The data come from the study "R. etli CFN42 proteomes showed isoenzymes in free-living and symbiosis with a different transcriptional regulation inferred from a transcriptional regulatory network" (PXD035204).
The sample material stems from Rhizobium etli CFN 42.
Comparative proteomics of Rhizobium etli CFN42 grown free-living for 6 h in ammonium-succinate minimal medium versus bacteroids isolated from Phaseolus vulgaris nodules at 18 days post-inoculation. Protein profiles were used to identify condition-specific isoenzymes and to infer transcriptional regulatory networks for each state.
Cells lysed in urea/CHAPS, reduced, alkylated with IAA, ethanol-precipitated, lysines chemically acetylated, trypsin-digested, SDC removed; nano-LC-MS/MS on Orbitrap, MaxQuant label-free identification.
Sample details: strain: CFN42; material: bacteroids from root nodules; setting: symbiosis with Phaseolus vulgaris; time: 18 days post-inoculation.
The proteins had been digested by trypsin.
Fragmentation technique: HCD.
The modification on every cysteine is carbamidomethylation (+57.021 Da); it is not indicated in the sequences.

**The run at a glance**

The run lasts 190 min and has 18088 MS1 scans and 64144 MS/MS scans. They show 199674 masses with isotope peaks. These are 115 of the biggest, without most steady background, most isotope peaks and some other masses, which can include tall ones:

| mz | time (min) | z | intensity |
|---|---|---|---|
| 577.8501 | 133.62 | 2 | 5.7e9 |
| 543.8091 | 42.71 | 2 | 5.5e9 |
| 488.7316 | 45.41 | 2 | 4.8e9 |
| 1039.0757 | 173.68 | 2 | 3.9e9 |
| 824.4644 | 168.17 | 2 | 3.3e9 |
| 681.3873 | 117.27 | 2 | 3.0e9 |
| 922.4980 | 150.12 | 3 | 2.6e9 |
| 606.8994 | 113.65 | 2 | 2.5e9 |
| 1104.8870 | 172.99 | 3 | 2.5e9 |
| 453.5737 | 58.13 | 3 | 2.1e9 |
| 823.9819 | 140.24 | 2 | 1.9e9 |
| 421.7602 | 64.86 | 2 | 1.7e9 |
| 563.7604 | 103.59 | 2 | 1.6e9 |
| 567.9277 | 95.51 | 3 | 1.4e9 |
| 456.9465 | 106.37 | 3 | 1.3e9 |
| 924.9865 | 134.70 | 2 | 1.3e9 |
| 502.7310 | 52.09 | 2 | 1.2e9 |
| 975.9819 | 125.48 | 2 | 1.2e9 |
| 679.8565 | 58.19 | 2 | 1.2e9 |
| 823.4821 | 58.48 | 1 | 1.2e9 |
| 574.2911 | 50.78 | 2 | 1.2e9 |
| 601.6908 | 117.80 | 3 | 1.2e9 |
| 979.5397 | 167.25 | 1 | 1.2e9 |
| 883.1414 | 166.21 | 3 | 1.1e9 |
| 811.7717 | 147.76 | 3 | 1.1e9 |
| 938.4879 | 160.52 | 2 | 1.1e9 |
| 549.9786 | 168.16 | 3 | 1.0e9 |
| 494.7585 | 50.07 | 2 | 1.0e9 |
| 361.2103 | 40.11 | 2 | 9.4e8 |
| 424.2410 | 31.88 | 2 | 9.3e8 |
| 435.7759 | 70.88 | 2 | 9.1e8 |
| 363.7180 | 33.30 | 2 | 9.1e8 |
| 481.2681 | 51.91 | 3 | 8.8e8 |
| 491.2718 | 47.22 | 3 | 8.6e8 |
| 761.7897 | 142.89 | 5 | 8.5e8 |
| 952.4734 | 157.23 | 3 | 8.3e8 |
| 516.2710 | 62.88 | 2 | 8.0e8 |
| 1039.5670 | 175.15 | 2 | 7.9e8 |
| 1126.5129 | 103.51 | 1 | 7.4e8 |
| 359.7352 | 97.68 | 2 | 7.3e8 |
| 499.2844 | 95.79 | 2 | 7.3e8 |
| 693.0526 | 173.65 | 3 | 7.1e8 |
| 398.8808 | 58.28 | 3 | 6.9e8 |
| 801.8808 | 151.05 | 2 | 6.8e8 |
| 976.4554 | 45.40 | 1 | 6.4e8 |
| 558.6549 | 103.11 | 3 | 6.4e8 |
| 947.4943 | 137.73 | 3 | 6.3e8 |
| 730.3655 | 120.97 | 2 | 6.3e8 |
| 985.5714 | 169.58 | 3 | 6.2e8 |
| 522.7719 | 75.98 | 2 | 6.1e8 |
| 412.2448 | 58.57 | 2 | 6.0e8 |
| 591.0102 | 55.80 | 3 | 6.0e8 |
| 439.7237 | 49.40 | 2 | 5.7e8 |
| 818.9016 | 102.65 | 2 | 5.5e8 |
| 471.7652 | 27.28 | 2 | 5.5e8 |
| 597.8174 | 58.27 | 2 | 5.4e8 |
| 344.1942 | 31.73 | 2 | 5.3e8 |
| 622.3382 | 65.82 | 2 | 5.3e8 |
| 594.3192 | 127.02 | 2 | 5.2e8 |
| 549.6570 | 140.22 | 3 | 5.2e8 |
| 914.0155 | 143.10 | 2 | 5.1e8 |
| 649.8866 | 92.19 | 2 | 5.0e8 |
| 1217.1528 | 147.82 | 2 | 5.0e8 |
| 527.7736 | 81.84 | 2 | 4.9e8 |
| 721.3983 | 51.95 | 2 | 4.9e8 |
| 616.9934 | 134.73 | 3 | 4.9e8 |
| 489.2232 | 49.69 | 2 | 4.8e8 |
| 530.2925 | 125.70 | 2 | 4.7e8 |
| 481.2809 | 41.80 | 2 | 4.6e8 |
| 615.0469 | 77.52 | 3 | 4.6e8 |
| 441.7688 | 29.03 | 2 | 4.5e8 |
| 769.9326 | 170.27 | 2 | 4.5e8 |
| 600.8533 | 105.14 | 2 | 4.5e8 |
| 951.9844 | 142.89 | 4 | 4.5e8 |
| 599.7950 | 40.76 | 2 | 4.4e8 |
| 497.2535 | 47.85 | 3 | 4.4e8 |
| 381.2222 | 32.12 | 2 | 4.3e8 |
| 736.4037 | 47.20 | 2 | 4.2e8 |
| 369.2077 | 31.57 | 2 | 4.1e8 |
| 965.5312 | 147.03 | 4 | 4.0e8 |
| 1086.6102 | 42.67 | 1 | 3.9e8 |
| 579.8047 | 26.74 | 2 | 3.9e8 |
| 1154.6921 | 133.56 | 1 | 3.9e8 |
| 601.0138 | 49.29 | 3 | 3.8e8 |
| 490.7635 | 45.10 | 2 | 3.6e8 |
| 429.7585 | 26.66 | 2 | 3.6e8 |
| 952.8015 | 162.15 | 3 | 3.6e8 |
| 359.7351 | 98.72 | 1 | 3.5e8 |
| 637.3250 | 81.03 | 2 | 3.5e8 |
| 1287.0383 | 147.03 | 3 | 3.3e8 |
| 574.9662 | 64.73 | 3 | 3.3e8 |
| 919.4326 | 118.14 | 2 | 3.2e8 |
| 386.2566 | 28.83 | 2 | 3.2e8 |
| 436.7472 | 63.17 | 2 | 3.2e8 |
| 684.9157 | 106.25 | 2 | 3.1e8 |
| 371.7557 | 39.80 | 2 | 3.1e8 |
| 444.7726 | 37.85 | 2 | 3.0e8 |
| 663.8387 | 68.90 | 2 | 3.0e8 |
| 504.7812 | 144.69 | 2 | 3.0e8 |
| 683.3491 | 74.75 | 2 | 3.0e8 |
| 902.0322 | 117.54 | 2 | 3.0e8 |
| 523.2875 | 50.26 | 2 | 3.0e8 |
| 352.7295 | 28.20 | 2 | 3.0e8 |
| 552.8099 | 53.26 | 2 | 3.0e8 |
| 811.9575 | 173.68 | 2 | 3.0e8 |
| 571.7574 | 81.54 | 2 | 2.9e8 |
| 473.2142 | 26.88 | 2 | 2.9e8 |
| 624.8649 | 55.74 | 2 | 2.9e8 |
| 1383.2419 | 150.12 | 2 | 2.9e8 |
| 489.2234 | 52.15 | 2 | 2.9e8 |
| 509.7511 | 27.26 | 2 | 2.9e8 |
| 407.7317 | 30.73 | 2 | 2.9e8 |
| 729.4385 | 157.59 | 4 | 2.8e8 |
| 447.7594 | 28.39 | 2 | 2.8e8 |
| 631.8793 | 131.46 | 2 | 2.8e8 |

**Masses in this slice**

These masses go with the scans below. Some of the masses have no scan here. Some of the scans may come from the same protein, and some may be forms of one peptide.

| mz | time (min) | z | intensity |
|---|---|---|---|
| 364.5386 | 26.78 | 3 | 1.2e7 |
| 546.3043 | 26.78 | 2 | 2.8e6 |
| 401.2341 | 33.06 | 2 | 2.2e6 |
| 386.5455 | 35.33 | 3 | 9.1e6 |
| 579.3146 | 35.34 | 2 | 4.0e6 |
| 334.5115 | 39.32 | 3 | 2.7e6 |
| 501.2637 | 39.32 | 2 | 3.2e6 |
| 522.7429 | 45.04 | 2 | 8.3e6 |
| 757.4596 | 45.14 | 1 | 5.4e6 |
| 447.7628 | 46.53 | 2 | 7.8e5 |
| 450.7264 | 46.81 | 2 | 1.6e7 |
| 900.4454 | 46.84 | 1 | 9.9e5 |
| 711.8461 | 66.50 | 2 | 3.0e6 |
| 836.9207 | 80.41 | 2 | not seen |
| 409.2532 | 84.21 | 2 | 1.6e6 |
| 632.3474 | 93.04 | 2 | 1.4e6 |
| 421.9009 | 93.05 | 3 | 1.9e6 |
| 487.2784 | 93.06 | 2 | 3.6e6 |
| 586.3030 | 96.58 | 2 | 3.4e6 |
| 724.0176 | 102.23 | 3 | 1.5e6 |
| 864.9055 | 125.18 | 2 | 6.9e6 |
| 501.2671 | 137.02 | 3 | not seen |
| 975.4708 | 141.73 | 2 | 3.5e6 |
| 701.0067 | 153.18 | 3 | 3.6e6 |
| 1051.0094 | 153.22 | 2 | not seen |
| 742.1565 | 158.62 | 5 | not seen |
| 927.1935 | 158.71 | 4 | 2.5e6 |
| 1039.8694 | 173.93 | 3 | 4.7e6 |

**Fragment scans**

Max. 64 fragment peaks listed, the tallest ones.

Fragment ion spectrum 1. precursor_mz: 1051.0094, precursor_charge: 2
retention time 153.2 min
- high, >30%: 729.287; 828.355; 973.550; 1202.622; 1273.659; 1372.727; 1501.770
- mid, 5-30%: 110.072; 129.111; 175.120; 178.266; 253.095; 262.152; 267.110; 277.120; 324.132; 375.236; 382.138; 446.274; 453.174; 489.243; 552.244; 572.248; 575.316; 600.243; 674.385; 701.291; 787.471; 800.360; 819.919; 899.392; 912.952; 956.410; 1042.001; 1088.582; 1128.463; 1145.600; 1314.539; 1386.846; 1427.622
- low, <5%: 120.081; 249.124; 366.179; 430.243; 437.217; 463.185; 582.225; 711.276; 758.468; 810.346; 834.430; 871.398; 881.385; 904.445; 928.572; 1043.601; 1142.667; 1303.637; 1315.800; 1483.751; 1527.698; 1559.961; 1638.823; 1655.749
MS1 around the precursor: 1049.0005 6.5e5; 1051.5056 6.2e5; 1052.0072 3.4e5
Sequences that fit:
- FEADHEVAGGDWIVEAISR - 99%
From: Cation pump membrane (Nitrogen fixation)protein (fixHf, Q2JYE5)
Fragment matches: 110.072: immonium H; 120.081: immonium F; 175.120: y1; 249.124: a2; 253.095: int. DH; 262.152: y2; 267.110: int. HE; 277.120: b2; 324.132: int. ADH; 366.179: int. HEV; 375.236: y3; 382.138: int. DHE; 437.217: int. HEVA; 446.274: y4; 453.174: int. EADH; 463.185: b4; 572.248: a5; 575.316: y5; 600.243: b5; 674.385: y6; 701.291: a6; 711.276: b6-H2O; 729.287: b6; 787.471: y7; 800.360: a7; 810.346: b7-H2O; 819.919: y15++; 828.355: b7; 871.398: a8; 881.385: b8-H2O; 899.392: b8; 904.445: y17-NH3++; 912.952: y17++; 956.410: b9; 973.550: y8; 1042.001: precursor-H2O++; 1088.582: y9; 1128.463: b11; 1145.600: y10; 1202.622: y11; 1273.659: y12; 1314.539: b12; 1372.727: y13; 1427.622: b13; 1483.751: y14-H2O; 1501.770: y14; 1638.823: y15; 1655.749: b15

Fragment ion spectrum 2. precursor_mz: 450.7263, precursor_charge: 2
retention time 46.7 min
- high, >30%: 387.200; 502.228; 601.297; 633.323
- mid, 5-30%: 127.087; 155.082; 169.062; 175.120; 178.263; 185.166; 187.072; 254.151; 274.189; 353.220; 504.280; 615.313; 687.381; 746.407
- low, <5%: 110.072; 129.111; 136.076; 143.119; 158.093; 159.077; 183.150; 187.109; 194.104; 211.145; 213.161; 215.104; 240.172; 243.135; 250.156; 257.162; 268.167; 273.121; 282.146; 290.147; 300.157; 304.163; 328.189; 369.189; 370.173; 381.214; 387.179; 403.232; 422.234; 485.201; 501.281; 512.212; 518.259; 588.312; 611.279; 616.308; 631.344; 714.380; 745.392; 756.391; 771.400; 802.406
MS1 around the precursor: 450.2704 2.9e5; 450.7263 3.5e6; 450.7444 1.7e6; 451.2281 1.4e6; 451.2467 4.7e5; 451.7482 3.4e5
Sequences that fit:
- EGIVDPDR - 99%
From: Agmatinase protein (speB1, Q2K9W6)
Fragment matches: 158.093: y1-NH3; 159.077: a2; 169.062: b2-H2O; 175.120: y1; 185.166: int. IV-CO; 187.072: b2; 187.109: int. VD-CO; 213.161: int. IV; 215.104: int. VD; 273.121: y2-NH3; 282.146: b3-H2O; 290.147: y2; 300.157: b3; 328.189: int. IVD; 369.189: y3-H2O; 370.173: y3-NH3; 381.214: b4-H2O; 387.200: y3; 485.201: y4-NH3; 502.228: y4; 601.297: y5; 714.380: y6; 771.400: y7
Likely interfering peptide: GPIETEVR/2 at m/z 450.74, with 155.082: b2; 268.167: b3; 274.189: y2; 403.232: y3; 504.280: y4; 633.323: y5; 746.407: y6

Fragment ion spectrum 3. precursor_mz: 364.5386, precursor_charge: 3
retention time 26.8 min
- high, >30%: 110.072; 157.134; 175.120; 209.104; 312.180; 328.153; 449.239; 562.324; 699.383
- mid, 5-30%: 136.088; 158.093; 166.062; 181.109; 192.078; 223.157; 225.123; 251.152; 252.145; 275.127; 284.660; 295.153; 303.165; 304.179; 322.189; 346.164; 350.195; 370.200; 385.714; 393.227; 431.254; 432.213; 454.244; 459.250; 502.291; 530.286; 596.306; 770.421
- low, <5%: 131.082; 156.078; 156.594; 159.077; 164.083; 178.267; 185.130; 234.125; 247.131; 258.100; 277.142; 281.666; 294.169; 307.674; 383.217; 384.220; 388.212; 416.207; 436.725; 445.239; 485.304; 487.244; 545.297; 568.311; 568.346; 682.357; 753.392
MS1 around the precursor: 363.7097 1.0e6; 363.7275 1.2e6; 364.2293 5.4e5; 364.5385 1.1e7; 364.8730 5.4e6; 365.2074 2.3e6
Sequences that fit:
- AIHAHIHHR - 99%
From: Formyltetrahydrofolate deformylase (purUch, Q2KDN7)
Fragment matches: 110.072: immonium H; 156.594: y2++; 157.134: a2; 158.093: y1-NH3; 175.120: y1; 181.109: int. HA-CO; 185.130: b2; 209.104: int. HA; 223.157: int. IH-CO; 225.123: y3++; 247.131: int. HH-CO; 251.152: int. IH; 275.127: int. HH; 281.666: y4++; 294.169: y2-H2O; 295.153: y2-NH3; 303.165: y7+++; 304.179: b3-H2O; 312.180: y2; 322.189: b3; 346.164: int. HAH; 350.195: y5++; 385.714: y6++; 388.212: int. HIH; 393.227: b4; 432.213: y3-NH3; 449.239: y3; 454.244: y7++; 459.250: b8++; 502.291: a5; 530.286: b5; 545.297: y4-NH3; 562.324: y4; 682.357: y5-NH3; 699.383: y5; 753.392: y6-NH3; 770.421: y6

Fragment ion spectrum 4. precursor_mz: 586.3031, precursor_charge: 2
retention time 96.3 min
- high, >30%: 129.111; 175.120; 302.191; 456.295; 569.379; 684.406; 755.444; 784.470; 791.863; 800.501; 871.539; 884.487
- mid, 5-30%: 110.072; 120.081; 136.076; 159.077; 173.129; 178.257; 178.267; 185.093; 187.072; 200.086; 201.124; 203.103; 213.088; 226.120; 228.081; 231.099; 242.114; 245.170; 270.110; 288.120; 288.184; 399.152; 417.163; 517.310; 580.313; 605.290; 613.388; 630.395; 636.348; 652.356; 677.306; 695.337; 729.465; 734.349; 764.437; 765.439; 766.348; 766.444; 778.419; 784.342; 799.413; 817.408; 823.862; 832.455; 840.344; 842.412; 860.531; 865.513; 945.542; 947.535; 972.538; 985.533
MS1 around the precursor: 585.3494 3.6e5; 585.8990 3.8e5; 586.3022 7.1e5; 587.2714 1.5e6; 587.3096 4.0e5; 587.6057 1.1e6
Sequences that fit:
- DATEADLPAIR - 99%
From: Probable phosphinothricin acetyltransferase (Antibiotic resistance) protein (RHE_CH01235, Q2KAU6)
Fragment matches: 159.077: a2; 175.120: y1; 187.072: b2; 270.110: b3-H2O; 288.120: b3; 399.152: b4-H2O; 417.163: b4; 456.295: y4; 569.379: y5; 684.406: y6; 755.444: y7; 884.487: y8; 985.533: y9

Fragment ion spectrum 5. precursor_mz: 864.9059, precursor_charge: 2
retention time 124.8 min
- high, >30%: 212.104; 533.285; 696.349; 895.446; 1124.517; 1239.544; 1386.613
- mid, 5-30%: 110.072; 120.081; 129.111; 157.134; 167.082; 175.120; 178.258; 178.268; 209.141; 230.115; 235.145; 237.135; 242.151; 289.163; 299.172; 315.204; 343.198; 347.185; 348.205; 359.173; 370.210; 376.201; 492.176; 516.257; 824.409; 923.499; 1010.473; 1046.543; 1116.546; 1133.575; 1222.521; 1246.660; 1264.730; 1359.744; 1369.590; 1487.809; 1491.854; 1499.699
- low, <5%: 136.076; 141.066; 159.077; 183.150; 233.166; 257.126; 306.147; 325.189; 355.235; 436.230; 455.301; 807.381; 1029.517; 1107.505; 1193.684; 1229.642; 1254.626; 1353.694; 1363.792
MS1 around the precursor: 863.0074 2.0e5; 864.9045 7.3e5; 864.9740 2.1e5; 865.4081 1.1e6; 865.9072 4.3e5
Sequences that fit:
- ASAIFDNDAQYPFNR - 99%
From: Agmatinase protein (speB1, Q2K9W6)
Fragment matches: 120.081: immonium F; 136.076: immonium Y; 141.066: b2-H2O; 159.077: b2; 175.120: y1; 212.104: b3-H2O; 230.115: b3; 289.163: y2; 315.204: a4; 325.189: b4-H2O; 343.198: b4; 359.173: int. PFN; 436.230: y3; 492.176: int. FDND; 516.257: y4-NH3; 533.285: y4; 696.349: y5; 807.381: y6-NH3; 824.409: y6; 895.446: y7; 1010.473: y8; 1124.517: y9; 1222.521: y10-NH3; 1239.544: y10; 1369.590: y11-NH3; 1386.613: y11; 1499.699: y12

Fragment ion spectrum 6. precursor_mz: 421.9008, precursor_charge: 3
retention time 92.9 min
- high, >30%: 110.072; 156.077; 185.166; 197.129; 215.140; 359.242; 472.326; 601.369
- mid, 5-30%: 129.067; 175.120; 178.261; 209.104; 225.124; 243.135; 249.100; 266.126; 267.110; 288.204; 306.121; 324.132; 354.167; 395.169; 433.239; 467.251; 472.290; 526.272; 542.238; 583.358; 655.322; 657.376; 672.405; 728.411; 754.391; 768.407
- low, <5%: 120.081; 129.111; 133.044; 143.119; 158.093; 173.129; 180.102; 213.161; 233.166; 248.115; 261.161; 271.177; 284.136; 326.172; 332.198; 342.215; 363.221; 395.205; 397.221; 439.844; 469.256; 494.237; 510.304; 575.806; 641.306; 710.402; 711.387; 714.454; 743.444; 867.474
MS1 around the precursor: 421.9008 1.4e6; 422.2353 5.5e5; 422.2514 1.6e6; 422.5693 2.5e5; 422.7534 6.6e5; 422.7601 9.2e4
Sequences that fit:
- LVGEHAFLLQH - 99%
From: Probable phosphonate ABC transporter, permease protein (RHE_CH00158, Q2KDV3)
Fragment matches: 110.072: immonium H; 120.081: immonium F; 156.077: y1; 185.166: a2; 213.161: b2; 266.126: y2-H2O; 267.110: y2-NH3; 284.136: y2; 306.121: int. GEH-H2O; 324.132: int. GEH; 332.198: int. AFL; 395.169: int. GEHA; 397.221: y3; 433.239: y7++; 469.256: int. HAFL; 510.304: y4; 526.272: y9++; 575.806: y10++; 657.376: y5; 711.387: y6-NH3; 728.411: y6; 754.391: b7; 867.474: b8
Likely interfering peptide: EIELALR/2 at m/z 422.25, with 175.120: y1; 243.135: b2; 288.204: y2; 359.242: y3; 472.326: y4; 601.369: y5; 714.454: y6

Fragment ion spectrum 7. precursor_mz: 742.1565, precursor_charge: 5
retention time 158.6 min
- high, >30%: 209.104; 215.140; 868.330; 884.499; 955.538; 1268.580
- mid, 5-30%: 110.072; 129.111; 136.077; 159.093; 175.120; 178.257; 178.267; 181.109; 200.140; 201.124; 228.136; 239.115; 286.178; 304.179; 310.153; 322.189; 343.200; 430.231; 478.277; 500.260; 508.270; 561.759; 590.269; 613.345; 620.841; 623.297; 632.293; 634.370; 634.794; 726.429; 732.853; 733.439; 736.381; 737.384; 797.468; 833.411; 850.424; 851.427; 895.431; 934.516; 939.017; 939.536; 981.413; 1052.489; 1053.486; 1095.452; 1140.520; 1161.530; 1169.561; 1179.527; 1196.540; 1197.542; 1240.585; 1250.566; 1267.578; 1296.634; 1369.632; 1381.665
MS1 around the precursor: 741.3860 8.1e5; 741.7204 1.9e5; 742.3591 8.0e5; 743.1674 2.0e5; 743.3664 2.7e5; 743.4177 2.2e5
Sequences that fit:
- THAPEDCGINILYGHQVEDMNAGDIASAIISHTR isolated at M+1 - 90%
From: Agmatinase protein (speB1, Q2K9W6)
Fragment matches: 110.072: immonium H; 136.077: immonium Y; 175.120: y1; 239.115: b2; 310.153: b3; 343.200: int. IASA; 478.277: y9++; 500.260: y4; 613.345: y5; 620.841: y12++; 726.429: y6; 797.468: y7; 833.411: y23+++; 868.330: b8; 884.499: y8; 955.538: y9; 981.413: b9; 1095.452: b10

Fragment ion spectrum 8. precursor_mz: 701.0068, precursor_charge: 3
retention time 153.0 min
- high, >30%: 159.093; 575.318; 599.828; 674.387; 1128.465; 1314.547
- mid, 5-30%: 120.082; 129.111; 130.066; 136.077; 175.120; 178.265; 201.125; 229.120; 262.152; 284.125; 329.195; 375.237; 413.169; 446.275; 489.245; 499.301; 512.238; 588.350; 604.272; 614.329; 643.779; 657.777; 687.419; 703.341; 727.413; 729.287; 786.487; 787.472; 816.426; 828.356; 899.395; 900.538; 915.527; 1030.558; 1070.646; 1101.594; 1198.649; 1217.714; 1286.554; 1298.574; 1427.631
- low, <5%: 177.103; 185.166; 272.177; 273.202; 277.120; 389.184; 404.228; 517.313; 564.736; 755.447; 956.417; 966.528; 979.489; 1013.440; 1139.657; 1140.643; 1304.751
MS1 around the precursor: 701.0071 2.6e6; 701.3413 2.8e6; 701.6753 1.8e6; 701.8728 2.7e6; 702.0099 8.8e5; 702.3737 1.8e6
Same neutral mass as scan 1, at another charge and at about the same time. Recurring here: scan 1's b13, y1, y2, y3, y4, y5, y6 and y7.
Sequences that fit:
- FEADHEVAGGDWIVEAISR - 99%
From: Cation pump membrane (Nitrogen fixation)protein (fixHf, Q2JYE5)
Fragment matches: 120.082: immonium F; 159.093: immonium W; 175.120: y1; 201.125: int. IS; 229.120: int. EV; 262.152: y2; 277.120: b2; 375.237: y3; 446.275: y4; 564.736: b11++; 575.318: y5; 657.777: b12++; 674.387: y6; 729.287: b6; 787.472: y7; 828.356: b7; 899.395: b8; 956.417: b9; 1013.440: b10; 1128.465: b11; 1286.554: a12; 1314.547: b12; 1427.631: b13
Likely interfering peptide: GFPADEVVALASAR/2 at m/z 701.87, with 404.228: y4; 517.313: y5; 588.350: y6; 687.419: y7; 786.487: y8; 915.527: y9; 1030.558: y10; 1101.594: y11; 1198.649: y12

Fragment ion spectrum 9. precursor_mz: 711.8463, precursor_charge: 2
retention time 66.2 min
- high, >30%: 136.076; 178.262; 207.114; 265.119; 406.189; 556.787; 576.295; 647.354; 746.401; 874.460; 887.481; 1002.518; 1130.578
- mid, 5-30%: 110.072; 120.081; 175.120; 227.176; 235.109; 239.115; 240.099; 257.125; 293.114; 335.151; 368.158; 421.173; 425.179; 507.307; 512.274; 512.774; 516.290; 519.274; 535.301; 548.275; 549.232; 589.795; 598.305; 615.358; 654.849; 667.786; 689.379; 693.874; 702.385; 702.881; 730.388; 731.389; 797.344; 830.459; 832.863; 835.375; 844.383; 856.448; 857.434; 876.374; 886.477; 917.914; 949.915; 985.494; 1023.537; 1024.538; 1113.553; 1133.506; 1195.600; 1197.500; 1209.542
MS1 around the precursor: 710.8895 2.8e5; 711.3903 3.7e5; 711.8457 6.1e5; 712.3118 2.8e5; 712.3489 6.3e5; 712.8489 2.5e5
Sequences that fit:
- YEQQQGIGLACR - 99%
From: Probable dihydrodipicolinate synthase protein (RHE_CH03876, Q2K3G4)
Fragment matches: 136.076: immonium Y; 175.120: y1; 257.125: int. QQ; 265.119: a2; 293.114: b2; 335.151: y2; 406.189: y3; 421.173: b3; 519.274: y4; 549.232: b4; 576.295: y5; 689.379: y6; 746.401: y7; 857.434: y8-NH3; 874.460: y8; 985.494: y9-NH3; 1002.518: y9; 1113.553: y10-NH3; 1130.578: y10
Likely interfering peptide: ILGNHGVDVAVNGR/2 at m/z 710.89, with 227.176: b2; 516.290: y5; 535.301: b5; 615.358: y6; 730.388: y7; 886.477: y9; 1023.537: y10

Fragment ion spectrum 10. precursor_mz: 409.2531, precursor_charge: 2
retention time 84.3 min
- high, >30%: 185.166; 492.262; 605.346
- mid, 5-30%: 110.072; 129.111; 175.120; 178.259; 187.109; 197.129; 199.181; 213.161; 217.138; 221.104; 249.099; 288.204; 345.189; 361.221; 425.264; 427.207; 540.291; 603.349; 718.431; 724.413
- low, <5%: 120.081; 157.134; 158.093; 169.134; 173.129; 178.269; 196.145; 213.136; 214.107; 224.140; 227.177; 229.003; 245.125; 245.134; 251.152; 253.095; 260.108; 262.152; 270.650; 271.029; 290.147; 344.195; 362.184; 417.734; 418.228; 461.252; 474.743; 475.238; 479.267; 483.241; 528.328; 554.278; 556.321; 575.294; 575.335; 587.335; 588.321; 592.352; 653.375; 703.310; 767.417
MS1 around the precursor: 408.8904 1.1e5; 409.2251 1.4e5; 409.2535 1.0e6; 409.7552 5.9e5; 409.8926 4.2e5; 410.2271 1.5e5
Sequences that fit:
- VLLMVSR - 60%
- VILMVSR - 35%
From: Formyltetrahydrofolate deformylase (purUch, Q2KDN7)
Fragment matches (best match): 158.093: y1-NH3; 175.120: y1; 185.166: a2; 187.109: int. VS; 199.181: int. LL-CO; 213.161: b2; 217.138: int. LM-CO; 227.177: int. LL; 245.125: y2-NH3; 245.134: int. LM; 262.152: y2; 344.195: y3-NH3; 361.221: y3; 475.238: y4-NH3; 492.262: y4; 587.335: y5-H2O; 588.321: y5-NH3; 605.346: y5; 718.431: y6
Likely interfering peptide: QLMQAILHDR/3 at m/z 408.89, with 290.147: y2; 427.207: y3; 540.291: y4; 653.375: y5; 724.413: y6

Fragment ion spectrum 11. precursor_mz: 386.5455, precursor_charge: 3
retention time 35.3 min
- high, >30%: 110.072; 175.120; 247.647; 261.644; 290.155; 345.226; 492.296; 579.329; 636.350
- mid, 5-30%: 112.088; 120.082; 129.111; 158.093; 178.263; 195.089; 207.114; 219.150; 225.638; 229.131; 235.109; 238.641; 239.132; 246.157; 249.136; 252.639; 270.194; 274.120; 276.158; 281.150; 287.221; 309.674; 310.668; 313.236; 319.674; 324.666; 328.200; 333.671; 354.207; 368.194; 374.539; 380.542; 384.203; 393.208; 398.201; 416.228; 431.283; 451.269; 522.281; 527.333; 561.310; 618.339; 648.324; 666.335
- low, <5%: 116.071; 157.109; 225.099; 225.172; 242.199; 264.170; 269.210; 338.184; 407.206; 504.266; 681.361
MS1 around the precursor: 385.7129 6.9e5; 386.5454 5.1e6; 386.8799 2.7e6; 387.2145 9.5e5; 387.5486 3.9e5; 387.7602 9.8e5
Sequences that fit:
- RIDHGSFVAR - 99%
From: Agmatinase protein (speB1, Q2K9W6)
Fragment matches: 110.072: immonium H; 112.088: immonium R-NH3; 120.082: immonium F; 157.109: y1-H2O; 158.093: y1-NH3; 175.120: y1; 195.089: int. HG; 207.114: int. SF-CO; 229.131: y2-NH3; 235.109: int. SF; 242.199: a2; 246.157: y2; 252.639: b4-H2O++; 261.644: b4++; 270.194: b2; 281.150: b5-H2O++; 290.155: b5++; 309.674: y6-H2O++; 324.666: b6-H2O++; 328.200: y3-NH3; 333.671: b6++; 345.226: y3; 368.194: b3-NH3; 380.542: precursor-H2O+++; 398.201: b7-H2O++; 407.206: b7++; 492.296: y4; 504.266: b4-H2O; 522.281: b4; 579.329: y5; 618.339: y6-H2O; 636.350: y6; 648.324: b6-H2O; 666.335: b6

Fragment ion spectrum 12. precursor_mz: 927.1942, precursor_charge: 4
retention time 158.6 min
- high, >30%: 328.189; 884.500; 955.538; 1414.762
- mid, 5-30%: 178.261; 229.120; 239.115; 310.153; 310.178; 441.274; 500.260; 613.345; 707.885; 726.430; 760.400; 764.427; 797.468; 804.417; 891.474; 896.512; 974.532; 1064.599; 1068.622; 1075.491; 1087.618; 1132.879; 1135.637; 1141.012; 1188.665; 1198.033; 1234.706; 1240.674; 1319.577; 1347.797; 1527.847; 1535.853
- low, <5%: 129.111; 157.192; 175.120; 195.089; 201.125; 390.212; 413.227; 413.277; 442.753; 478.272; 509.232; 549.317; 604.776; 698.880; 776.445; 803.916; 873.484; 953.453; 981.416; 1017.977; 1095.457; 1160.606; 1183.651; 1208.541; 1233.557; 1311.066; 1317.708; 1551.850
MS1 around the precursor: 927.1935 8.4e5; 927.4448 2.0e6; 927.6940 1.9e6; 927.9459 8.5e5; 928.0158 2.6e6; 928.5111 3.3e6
Sequences that fit:
- THAPEDCGINILYGHQVEDMNAGDIASAIISHTR - 99%
From: Agmatinase protein (speB1, Q2K9W6)
Fragment matches: 175.120: y1; 195.089: int. GH; 201.125: int. IS; 239.115: b2; 310.153: b3; 413.227: y3; 442.753: y8++; 478.272: y9++; 500.260: y4; 604.776: b11++; 613.345: y5; 726.430: y6; 797.468: y7; 884.500: y8; 953.453: b17++; 955.538: y9; 981.416: b9; 1017.977: b18++; 1068.622: y10; 1075.491: b19++; 1095.457: b10; 1132.879: y31+++; 1141.012: b20++; 1183.651: y11; 1198.033: b21++; 1208.541: b11; 1233.557: b22++; 1240.674: y12; 1311.066: b24-NH3++; 1319.577: b24++
Likely interfering peptide: EVVLPETITIQELSQR/2 at m/z 928.02, with 229.120: b2; 328.189: b3; 390.212: y3; 441.274: b4; 760.400: y6; 873.484: y7; 974.532: y8; 1087.618: y9; 1188.665: y10; 1317.708: y11; 1414.762: y12; 1527.847: y13

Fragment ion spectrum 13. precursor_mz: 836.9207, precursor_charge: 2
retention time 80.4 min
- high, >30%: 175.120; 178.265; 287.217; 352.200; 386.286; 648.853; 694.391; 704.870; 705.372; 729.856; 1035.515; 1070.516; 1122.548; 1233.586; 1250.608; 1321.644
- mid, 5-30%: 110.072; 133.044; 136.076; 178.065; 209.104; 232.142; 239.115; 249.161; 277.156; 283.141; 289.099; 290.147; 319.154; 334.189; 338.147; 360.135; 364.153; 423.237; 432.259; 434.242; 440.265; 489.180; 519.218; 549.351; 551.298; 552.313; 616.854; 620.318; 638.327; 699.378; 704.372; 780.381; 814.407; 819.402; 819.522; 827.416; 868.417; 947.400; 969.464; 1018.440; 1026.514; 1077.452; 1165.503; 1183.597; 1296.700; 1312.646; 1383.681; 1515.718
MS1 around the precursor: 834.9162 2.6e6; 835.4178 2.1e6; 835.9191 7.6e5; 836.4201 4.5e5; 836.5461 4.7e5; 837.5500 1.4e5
Sequences that fit:
- ITHAQSPEDYVSIGR - 99%
From: Formyltetrahydrofolate deformylase (purUch, Q2KDN7)
Fragment matches: 110.072: immonium H; 136.076: immonium Y; 175.120: y1; 209.104: int. HA; 232.142: y2; 239.115: int. TH; 334.189: b3-H2O; 352.200: b3; 423.237: b4; 432.259: y4; 551.298: b5; 620.318: b6-H2O; 638.327: b6; 694.391: y6; 729.856: y13++; 780.381: y14++; 1035.515: y9; 1122.548: y10; 1233.586: y11-NH3; 1250.608: y11; 1321.644: y12

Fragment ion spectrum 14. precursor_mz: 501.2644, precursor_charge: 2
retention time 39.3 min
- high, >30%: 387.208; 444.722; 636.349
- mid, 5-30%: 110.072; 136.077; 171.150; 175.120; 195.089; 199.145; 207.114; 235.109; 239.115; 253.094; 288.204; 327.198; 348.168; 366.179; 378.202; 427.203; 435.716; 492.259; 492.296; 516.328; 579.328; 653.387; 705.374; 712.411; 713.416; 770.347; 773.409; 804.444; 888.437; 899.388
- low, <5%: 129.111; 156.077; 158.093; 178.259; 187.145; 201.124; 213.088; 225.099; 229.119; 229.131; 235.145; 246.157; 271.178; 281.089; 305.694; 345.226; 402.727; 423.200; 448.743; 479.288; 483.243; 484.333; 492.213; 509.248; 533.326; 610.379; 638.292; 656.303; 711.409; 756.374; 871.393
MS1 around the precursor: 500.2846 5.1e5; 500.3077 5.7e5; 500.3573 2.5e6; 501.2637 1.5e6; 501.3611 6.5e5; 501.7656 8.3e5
Compared with scan 11, this peptide measures about 156.10 Da lighter. The peaks in common include that scan's y1, y2, y3, y4, y5 and y6. Shifted by that mass: scan 11's b4 to 366.179 (b3 here).
Sequences that fit:
- IDHGSFVAR - 99%
From: Agmatinase protein (speB1, Q2K9W6)
Fragment matches: 110.072: immonium H; 158.093: y1-NH3; 175.120: y1; 195.089: int. HG; 201.124: a2; 207.114: int. SF-CO; 225.099: int. DH-CO; 229.119: b2; 229.131: y2-NH3; 235.109: int. SF; 246.157: y2; 253.094: int. DH; 345.226: y3; 348.168: b3-H2O; 366.179: b3; 378.202: y7-H2O++; 387.208: y7++; 423.200: b4; 435.716: y8-H2O++; 444.722: y8++; 492.259: precursor-H2O++; 492.296: y4; 579.328: y5; 636.349: y6; 756.374: b7; 773.409: y7; 888.437: y8

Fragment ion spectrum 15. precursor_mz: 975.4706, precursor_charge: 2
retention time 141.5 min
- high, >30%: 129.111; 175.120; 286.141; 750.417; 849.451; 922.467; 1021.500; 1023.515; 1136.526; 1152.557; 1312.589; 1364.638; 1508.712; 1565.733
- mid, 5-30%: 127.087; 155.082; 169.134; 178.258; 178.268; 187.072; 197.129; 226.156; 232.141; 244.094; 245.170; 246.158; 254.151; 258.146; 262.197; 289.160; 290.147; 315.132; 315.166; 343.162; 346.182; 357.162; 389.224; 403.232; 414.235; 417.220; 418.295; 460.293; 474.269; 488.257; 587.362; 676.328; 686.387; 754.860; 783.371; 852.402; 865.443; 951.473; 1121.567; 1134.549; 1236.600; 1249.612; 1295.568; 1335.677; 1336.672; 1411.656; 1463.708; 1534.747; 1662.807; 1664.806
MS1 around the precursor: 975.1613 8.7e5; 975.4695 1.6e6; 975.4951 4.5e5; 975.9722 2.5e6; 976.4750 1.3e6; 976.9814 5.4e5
Sequences that fit:
- ADVVGPVCETGDYLALDR - 99%
From: Diaminopimelate decarboxylase (lysA, Q2K3P1)
Fragment matches: 127.087: int. GP-CO; 155.082: int. GP; 169.134: int. PV-CO; 175.120: y1; 187.072: b2; 197.129: int. PV; 254.151: int. VGP; 258.146: a3; 286.141: b3; 290.147: y2; 357.162: int. PVC; 403.232: y3; 474.269: y4; 750.417: y6; 754.860: y13++; 783.371: y14++; 865.443: y7; 922.467: y8; 1023.515: y9; 1134.549: y10-H2O; 1152.557: y10; 1295.568: y11-NH3; 1312.589: y11; 1411.656: y12; 1508.712: y13; 1565.733: y14; 1664.806: y15

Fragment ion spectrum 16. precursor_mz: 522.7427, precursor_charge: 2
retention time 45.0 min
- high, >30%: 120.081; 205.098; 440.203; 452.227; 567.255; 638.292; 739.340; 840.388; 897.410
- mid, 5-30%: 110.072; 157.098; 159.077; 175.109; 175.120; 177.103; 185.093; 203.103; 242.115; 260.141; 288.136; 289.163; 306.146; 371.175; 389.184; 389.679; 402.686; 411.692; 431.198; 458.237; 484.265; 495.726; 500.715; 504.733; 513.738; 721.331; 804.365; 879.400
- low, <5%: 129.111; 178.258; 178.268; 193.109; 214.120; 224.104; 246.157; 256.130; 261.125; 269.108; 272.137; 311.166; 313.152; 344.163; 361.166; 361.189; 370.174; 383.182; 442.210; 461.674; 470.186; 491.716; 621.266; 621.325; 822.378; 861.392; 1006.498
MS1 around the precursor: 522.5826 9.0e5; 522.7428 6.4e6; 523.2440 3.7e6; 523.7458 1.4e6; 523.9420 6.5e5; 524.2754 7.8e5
Sequences that fit:
- FGTTADYNR - 99%
From: Hypothetical conserved protein (RHE_CH03453, Q2K4M7)
Fragment matches: 120.081: immonium F; 159.077: int. GT; 175.109: int. TT-CO; 175.120: y1; 177.103: a2; 185.093: int. TT-H2O; 203.103: int. TT; 205.098: b2; 272.137: y2-NH3; 288.136: b3-H2O; 289.163: y2; 306.146: b3; 361.166: y6-H2O++; 370.174: y6++; 389.184: b4-H2O; 411.692: y7-H2O++; 440.203: y8-H2O++; 452.227: y3; 513.738: precursor-H2O++; 567.255: y4; 621.266: y5-NH3; 638.292: y5; 721.331: y6-H2O; 739.340: y6; 822.378: y7-H2O; 840.388: y7; 879.400: y8-H2O; 897.410: y8

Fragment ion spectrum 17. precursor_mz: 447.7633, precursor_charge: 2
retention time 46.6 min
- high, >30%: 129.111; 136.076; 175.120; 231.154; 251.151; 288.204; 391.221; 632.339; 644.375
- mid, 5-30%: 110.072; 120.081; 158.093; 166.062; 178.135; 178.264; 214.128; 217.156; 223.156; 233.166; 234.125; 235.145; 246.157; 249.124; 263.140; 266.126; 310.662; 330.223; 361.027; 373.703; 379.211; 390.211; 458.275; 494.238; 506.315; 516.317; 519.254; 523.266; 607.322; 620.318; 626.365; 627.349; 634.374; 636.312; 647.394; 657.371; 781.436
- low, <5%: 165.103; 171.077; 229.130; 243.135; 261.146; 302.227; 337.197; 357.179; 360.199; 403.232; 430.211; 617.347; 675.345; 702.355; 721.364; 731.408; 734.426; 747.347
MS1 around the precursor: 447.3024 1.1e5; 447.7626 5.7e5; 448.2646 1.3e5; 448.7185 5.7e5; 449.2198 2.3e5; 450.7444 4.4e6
Sequences that fit:
- LHQLDIR - 95%
- IHQLDLR - 5%
From: Agmatinase protein (speB1, Q2K9W6)
Fragment matches (best match): 110.072: immonium H; 158.093: y1-NH3; 175.120: y1; 223.156: a2; 251.151: b2; 266.126: int. HQ; 288.204: y2; 357.179: int. QLD; 379.211: b3; 391.221: y6++; 403.232: y3; 494.238: int. HQLD; 516.317: y4; 607.322: b5; 626.365: y5-H2O; 627.349: y5-NH3; 644.375: y5; 781.436: y6

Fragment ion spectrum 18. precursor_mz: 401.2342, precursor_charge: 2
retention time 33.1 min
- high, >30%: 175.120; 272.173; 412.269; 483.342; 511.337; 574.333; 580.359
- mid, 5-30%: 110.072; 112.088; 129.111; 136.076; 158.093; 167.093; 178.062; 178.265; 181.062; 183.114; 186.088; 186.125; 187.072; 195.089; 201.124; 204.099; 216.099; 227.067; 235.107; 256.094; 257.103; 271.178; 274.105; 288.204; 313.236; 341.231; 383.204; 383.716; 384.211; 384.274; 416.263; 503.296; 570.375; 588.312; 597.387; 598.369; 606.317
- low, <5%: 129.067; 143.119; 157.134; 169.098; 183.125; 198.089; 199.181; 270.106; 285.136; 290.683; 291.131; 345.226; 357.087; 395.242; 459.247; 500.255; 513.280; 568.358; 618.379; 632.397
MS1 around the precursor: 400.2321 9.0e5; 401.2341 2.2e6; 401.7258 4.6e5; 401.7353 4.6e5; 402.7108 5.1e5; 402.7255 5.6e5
Sequences that fit:
- RAIAVSQG - 55%
From: Agmatinase protein (speB1, Q2K9W6), if the peptide is right
Fragment matches: 112.088: immonium R-NH3; 186.088: y2-H2O; 187.072: y2-NH3; 204.099: y2; 274.105: y3-NH3; 290.683: b6-H2O++; 291.131: y3; 313.236: a3; 341.231: b3; 384.274: a4; 395.242: b4-NH3; 412.269: b4; 483.342: a5; 511.337: b5; 570.375: a6; 580.359: b6-H2O; 598.369: b6

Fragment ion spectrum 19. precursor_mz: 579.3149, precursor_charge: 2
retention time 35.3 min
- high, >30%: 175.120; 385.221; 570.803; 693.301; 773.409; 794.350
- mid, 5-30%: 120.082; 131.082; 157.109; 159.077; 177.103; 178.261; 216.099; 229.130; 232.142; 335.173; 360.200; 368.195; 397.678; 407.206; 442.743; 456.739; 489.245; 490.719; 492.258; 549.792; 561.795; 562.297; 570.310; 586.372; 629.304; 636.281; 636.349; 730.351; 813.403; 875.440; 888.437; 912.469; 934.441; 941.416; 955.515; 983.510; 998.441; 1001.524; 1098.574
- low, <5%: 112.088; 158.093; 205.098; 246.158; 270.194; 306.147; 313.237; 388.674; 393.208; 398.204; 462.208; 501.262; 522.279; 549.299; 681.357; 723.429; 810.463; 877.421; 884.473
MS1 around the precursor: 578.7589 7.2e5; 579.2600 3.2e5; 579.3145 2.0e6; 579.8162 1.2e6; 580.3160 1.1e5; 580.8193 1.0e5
Same neutral mass as scan 11, in a different charge state and at about the same time. The peaks in common include scan 11's b2, b4, b7++, y1, y2 and y6.
Sequences that fit:
- RIDHGSFVAR - 99%
From: Agmatinase protein (speB1, Q2K9W6)
Fragment matches: 112.088: immonium R-NH3; 120.082: immonium F; 157.109: y1-H2O; 158.093: y1-NH3; 175.120: y1; 229.130: y2-NH3; 246.158: y2; 270.194: b2; 368.195: b3-NH3; 385.221: b3; 398.204: b7-H2O++; 407.206: b7++; 456.739: b8++; 492.258: b9++; 501.262: y9++; 522.279: b4; 562.297: y5-NH3; 570.310: precursor-H2O++; 570.803: precursor-NH3++; 636.349: y6; 773.409: y7; 813.403: b7; 884.473: a8; 888.437: y8; 912.469: b8; 955.515: a9; 983.510: b9; 1001.524: y9
Likely interfering peptide: SAGFTGM(+15.99)EQGR/2 at m/z 578.76, with 159.077: b2; 216.099: b3; 232.142: y2; 360.200: y3; 489.245: y4; 636.281: y5; 693.301: y6; 794.350: y7; 941.416: y8; 998.441: y9

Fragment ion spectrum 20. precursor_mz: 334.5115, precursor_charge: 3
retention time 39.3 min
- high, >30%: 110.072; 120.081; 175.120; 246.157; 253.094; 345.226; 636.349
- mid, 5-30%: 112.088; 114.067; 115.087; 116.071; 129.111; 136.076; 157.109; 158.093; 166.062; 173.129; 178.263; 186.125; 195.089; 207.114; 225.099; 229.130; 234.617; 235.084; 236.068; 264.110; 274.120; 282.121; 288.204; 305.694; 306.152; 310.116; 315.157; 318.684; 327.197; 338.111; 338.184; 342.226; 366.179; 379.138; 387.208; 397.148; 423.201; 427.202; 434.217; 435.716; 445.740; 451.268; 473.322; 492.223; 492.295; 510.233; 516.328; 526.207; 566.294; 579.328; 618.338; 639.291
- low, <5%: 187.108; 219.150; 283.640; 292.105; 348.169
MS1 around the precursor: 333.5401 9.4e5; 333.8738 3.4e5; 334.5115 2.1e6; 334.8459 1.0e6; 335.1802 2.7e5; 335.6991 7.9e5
The same neutral mass as scan 14, at another charge and at about the same time. Recurring here: scan 14's b4, y1, y2, y3, y4, y5, y6 and y7++.
Sequences that fit:
- IDHGSFVAR - 99%
From: Agmatinase protein (speB1, Q2K9W6)
Fragment matches: 110.072: immonium H; 112.088: immonium R-NH3; 120.081: immonium F; 157.109: y1-H2O; 158.093: y1-NH3; 175.120: y1; 195.089: int. HG; 225.099: int. DH-CO; 229.130: y2-NH3; 246.157: y2; 253.094: int. DH; 264.110: int. HGS-H2O; 282.121: int. HGS; 310.116: int. DHG; 338.184: a3; 345.226: y3; 348.169: b3-H2O; 366.179: b3; 387.208: y7++; 397.148: int. DHGS; 423.201: b4; 435.716: y8-H2O++; 492.223: b5-H2O; 492.295: y4; 510.233: b5; 579.328: y5; 618.338: y6-H2O; 636.349: y6; 639.291: b6-H2O

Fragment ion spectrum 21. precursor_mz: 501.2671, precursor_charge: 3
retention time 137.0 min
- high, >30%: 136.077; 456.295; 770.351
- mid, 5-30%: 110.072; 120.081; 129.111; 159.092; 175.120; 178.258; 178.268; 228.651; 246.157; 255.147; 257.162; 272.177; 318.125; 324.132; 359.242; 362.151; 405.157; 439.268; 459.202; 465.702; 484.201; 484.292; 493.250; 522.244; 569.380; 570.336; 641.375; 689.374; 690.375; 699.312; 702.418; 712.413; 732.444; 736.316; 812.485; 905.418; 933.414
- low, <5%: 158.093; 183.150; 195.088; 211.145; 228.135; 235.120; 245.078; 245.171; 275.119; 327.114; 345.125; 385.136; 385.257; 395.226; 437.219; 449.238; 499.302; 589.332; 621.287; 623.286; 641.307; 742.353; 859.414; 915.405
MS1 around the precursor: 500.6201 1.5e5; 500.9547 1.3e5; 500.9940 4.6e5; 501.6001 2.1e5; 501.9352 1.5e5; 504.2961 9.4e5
Sequences that fit:
- GHEIFDAYLPLAR - 99%
From: Probable dihydrodipicolinate synthase protein (RHE_CH03876, Q2K3G4)
Fragment matches: 110.072: immonium H; 120.081: immonium F; 136.077: immonium Y; 158.093: y1-NH3; 175.120: y1; 183.150: int. LP-CO; 195.088: b2; 211.145: int. LP; 228.651: y4++; 246.157: y2; 324.132: b3; 359.242: y3; 437.219: b4; 439.268: y4-NH3; 456.295: y4; 569.380: y5; 699.312: b6; 732.444: y6; 742.353: a7; 770.351: b7; 905.418: a8; 915.405: b8-H2O; 933.414: b8

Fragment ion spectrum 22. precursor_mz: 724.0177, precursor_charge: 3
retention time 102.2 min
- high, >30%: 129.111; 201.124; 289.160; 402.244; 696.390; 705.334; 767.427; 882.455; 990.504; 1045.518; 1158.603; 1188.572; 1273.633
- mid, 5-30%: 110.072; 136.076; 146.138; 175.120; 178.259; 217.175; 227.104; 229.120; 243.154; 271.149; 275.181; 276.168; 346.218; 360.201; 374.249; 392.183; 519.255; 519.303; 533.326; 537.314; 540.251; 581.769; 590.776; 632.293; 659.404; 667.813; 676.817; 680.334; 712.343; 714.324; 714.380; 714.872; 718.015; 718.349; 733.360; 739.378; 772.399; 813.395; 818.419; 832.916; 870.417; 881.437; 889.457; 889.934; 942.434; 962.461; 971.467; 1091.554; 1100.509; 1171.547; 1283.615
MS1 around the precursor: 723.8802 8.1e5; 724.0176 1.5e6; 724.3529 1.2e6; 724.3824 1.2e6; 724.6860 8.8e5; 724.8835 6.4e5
Sequences that fit:
- DIYNHAVEHTTAIWNETR - 99%
From: Probable phosphinothricin acetyltransferase (Antibiotic resistance) protein (RHE_CH01235, Q2KAU6)
Fragment matches: 110.072: immonium H; 136.076: immonium Y; 175.120: y1; 201.124: a2; 229.120: b2; 276.168: y2; 392.183: b3; 519.255: y4; 540.251: b9++; 581.769: b10-H2O++; 590.776: b10++; 632.293: b11-H2O++; 667.813: b12-H2O++; 676.817: b12++; 705.334: y5; 714.324: b6; 718.015: precursor-H2O+++; 718.349: precursor-NH3+++; 733.360: b13++; 813.395: b7; 818.419: y6; 832.916: y14++; 889.457: y7; 889.934: y15++; 942.434: b8; 962.461: y16-H2O++; 971.467: y16++; 990.504: y8; 1091.554: y9

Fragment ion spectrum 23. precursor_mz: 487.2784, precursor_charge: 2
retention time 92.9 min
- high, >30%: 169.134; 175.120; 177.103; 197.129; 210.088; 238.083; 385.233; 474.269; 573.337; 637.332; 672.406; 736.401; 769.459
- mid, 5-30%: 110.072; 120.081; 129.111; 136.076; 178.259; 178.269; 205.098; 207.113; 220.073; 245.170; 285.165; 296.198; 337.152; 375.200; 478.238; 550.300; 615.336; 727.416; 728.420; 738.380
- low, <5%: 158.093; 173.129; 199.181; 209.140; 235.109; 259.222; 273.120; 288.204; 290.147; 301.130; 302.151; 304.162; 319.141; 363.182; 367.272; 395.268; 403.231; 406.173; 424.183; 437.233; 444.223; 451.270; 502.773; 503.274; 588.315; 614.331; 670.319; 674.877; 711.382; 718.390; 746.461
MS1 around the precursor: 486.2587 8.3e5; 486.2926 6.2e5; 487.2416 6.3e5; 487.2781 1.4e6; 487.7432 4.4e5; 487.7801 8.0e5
Sequences that fit:
- GFPVVVAER - 99%
From: Probable phosphinothricin acetyltransferase (Antibiotic resistance) protein (RHE_CH01235, Q2KAU6)
Fragment matches: 120.081: immonium F; 158.093: y1-NH3; 169.134: int. PV-CO; 175.120: y1; 177.103: a2; 197.129: int. PV; 205.098: b2; 296.198: int. PVV; 302.151: b3; 304.162: y2; 375.200: y3; 385.233: y7++; 395.268: int. PVVV; 474.269: y4; 573.337: y5; 672.406: y6; 769.459: y7

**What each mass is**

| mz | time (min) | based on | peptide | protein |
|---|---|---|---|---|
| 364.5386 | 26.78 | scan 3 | AIHAHIHHR | purUch |
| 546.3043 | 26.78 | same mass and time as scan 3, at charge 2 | AIHAHIHHR | purUch |
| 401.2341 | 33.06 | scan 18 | RAIAVSQG (uncertain) | speB1, if the peptide is right |
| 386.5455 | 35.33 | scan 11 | RIDHGSFVAR | speB1 |
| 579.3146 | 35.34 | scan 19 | RIDHGSFVAR | speB1 |
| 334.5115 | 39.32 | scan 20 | IDHGSFVAR | speB1 |
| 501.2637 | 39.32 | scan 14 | IDHGSFVAR | speB1 |
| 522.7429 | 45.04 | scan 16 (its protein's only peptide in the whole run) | FGTTADYNR | Hypothetical conserved protein (Q2K4M7) (rests on one peptide) |
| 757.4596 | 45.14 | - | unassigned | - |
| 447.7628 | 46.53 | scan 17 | LHQLDIR | speB1 |
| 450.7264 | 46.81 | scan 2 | EGIVDPDR | speB1 |
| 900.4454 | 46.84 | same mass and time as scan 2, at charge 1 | EGIVDPDR | speB1 |
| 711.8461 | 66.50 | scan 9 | YEQQQGIGLACR | Probable dihydrodipicolinate synthase protein (Q2K3G4) |
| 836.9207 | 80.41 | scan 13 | ITHAQSPEDYVSIGR | purUch |
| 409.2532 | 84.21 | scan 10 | VLLMVSR (I or L uncertain) | purUch |
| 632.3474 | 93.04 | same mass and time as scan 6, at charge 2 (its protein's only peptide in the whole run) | LVGEHAFLLQH | Probable phosphonate ABC transporter, permease protein (Q2KDV3) (rests on one peptide) |
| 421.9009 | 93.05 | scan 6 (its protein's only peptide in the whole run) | LVGEHAFLLQH | Probable phosphonate ABC transporter, permease protein (Q2KDV3) (rests on one peptide) |
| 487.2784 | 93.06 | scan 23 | GFPVVVAER | Probable phosphinothricin acetyltransferase (Antibiotic resistance) protein (Q2KAU6) |
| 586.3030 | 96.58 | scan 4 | DATEADLPAIR | Probable phosphinothricin acetyltransferase (Antibiotic resistance) protein (Q2KAU6) |
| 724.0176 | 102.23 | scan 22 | DIYNHAVEHTTAIWNETR | Probable phosphinothricin acetyltransferase (Antibiotic resistance) protein (Q2KAU6) |
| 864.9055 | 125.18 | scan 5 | ASAIFDNDAQYPFNR | speB1 |
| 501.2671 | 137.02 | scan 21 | GHEIFDAYLPLAR | Probable dihydrodipicolinate synthase protein (Q2K3G4) |
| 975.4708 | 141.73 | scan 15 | ADVVGPVCETGDYLALDR | lysA |
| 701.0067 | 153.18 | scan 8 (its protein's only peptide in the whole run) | FEADHEVAGGDWIVEAISR | fixHf (rests on one peptide) |
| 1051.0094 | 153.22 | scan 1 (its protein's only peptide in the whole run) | FEADHEVAGGDWIVEAISR | fixHf (rests on one peptide) |
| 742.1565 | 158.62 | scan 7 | THAPEDCGINILYGHQVEDMNAGDIASAIISHTR isolated at M+1 | speB1 |
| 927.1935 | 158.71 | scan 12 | THAPEDCGINILYGHQVEDMNAGDIASAIISHTR | speB1 |
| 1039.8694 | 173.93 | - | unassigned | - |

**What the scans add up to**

- Scans 2, 5, 7, 11, 12, 14, 17, 19 and 20: 6 peptides of Agmatinase protein (speB1, Q2K9W6). These scans cover residues 93-107, 191-200, 204-211, 219-252 and 293-299 of its 342 residues. Scan 18 may belong here too.
- Scans 3, 10 and 13: 3 peptides of Formyltetrahydrofolate deformylase (purUch, Q2KDN7). These scans cover residues 88-94, 238-252 and 262-270 of its 294 residues.
- Scans 4, 22 and 23: 3 peptides of Probable phosphinothricin acetyltransferase (Antibiotic resistance) protein (RHE_CH01235, Q2KAU6). These scans cover residues 9-37 and 54-62 of its 171 residues.
- Scans 9 and 21: 2 peptides of Probable dihydrodipicolinate synthase protein (RHE_CH03876, Q2K3G4). These scans cover residues 240-264 of its 310 residues.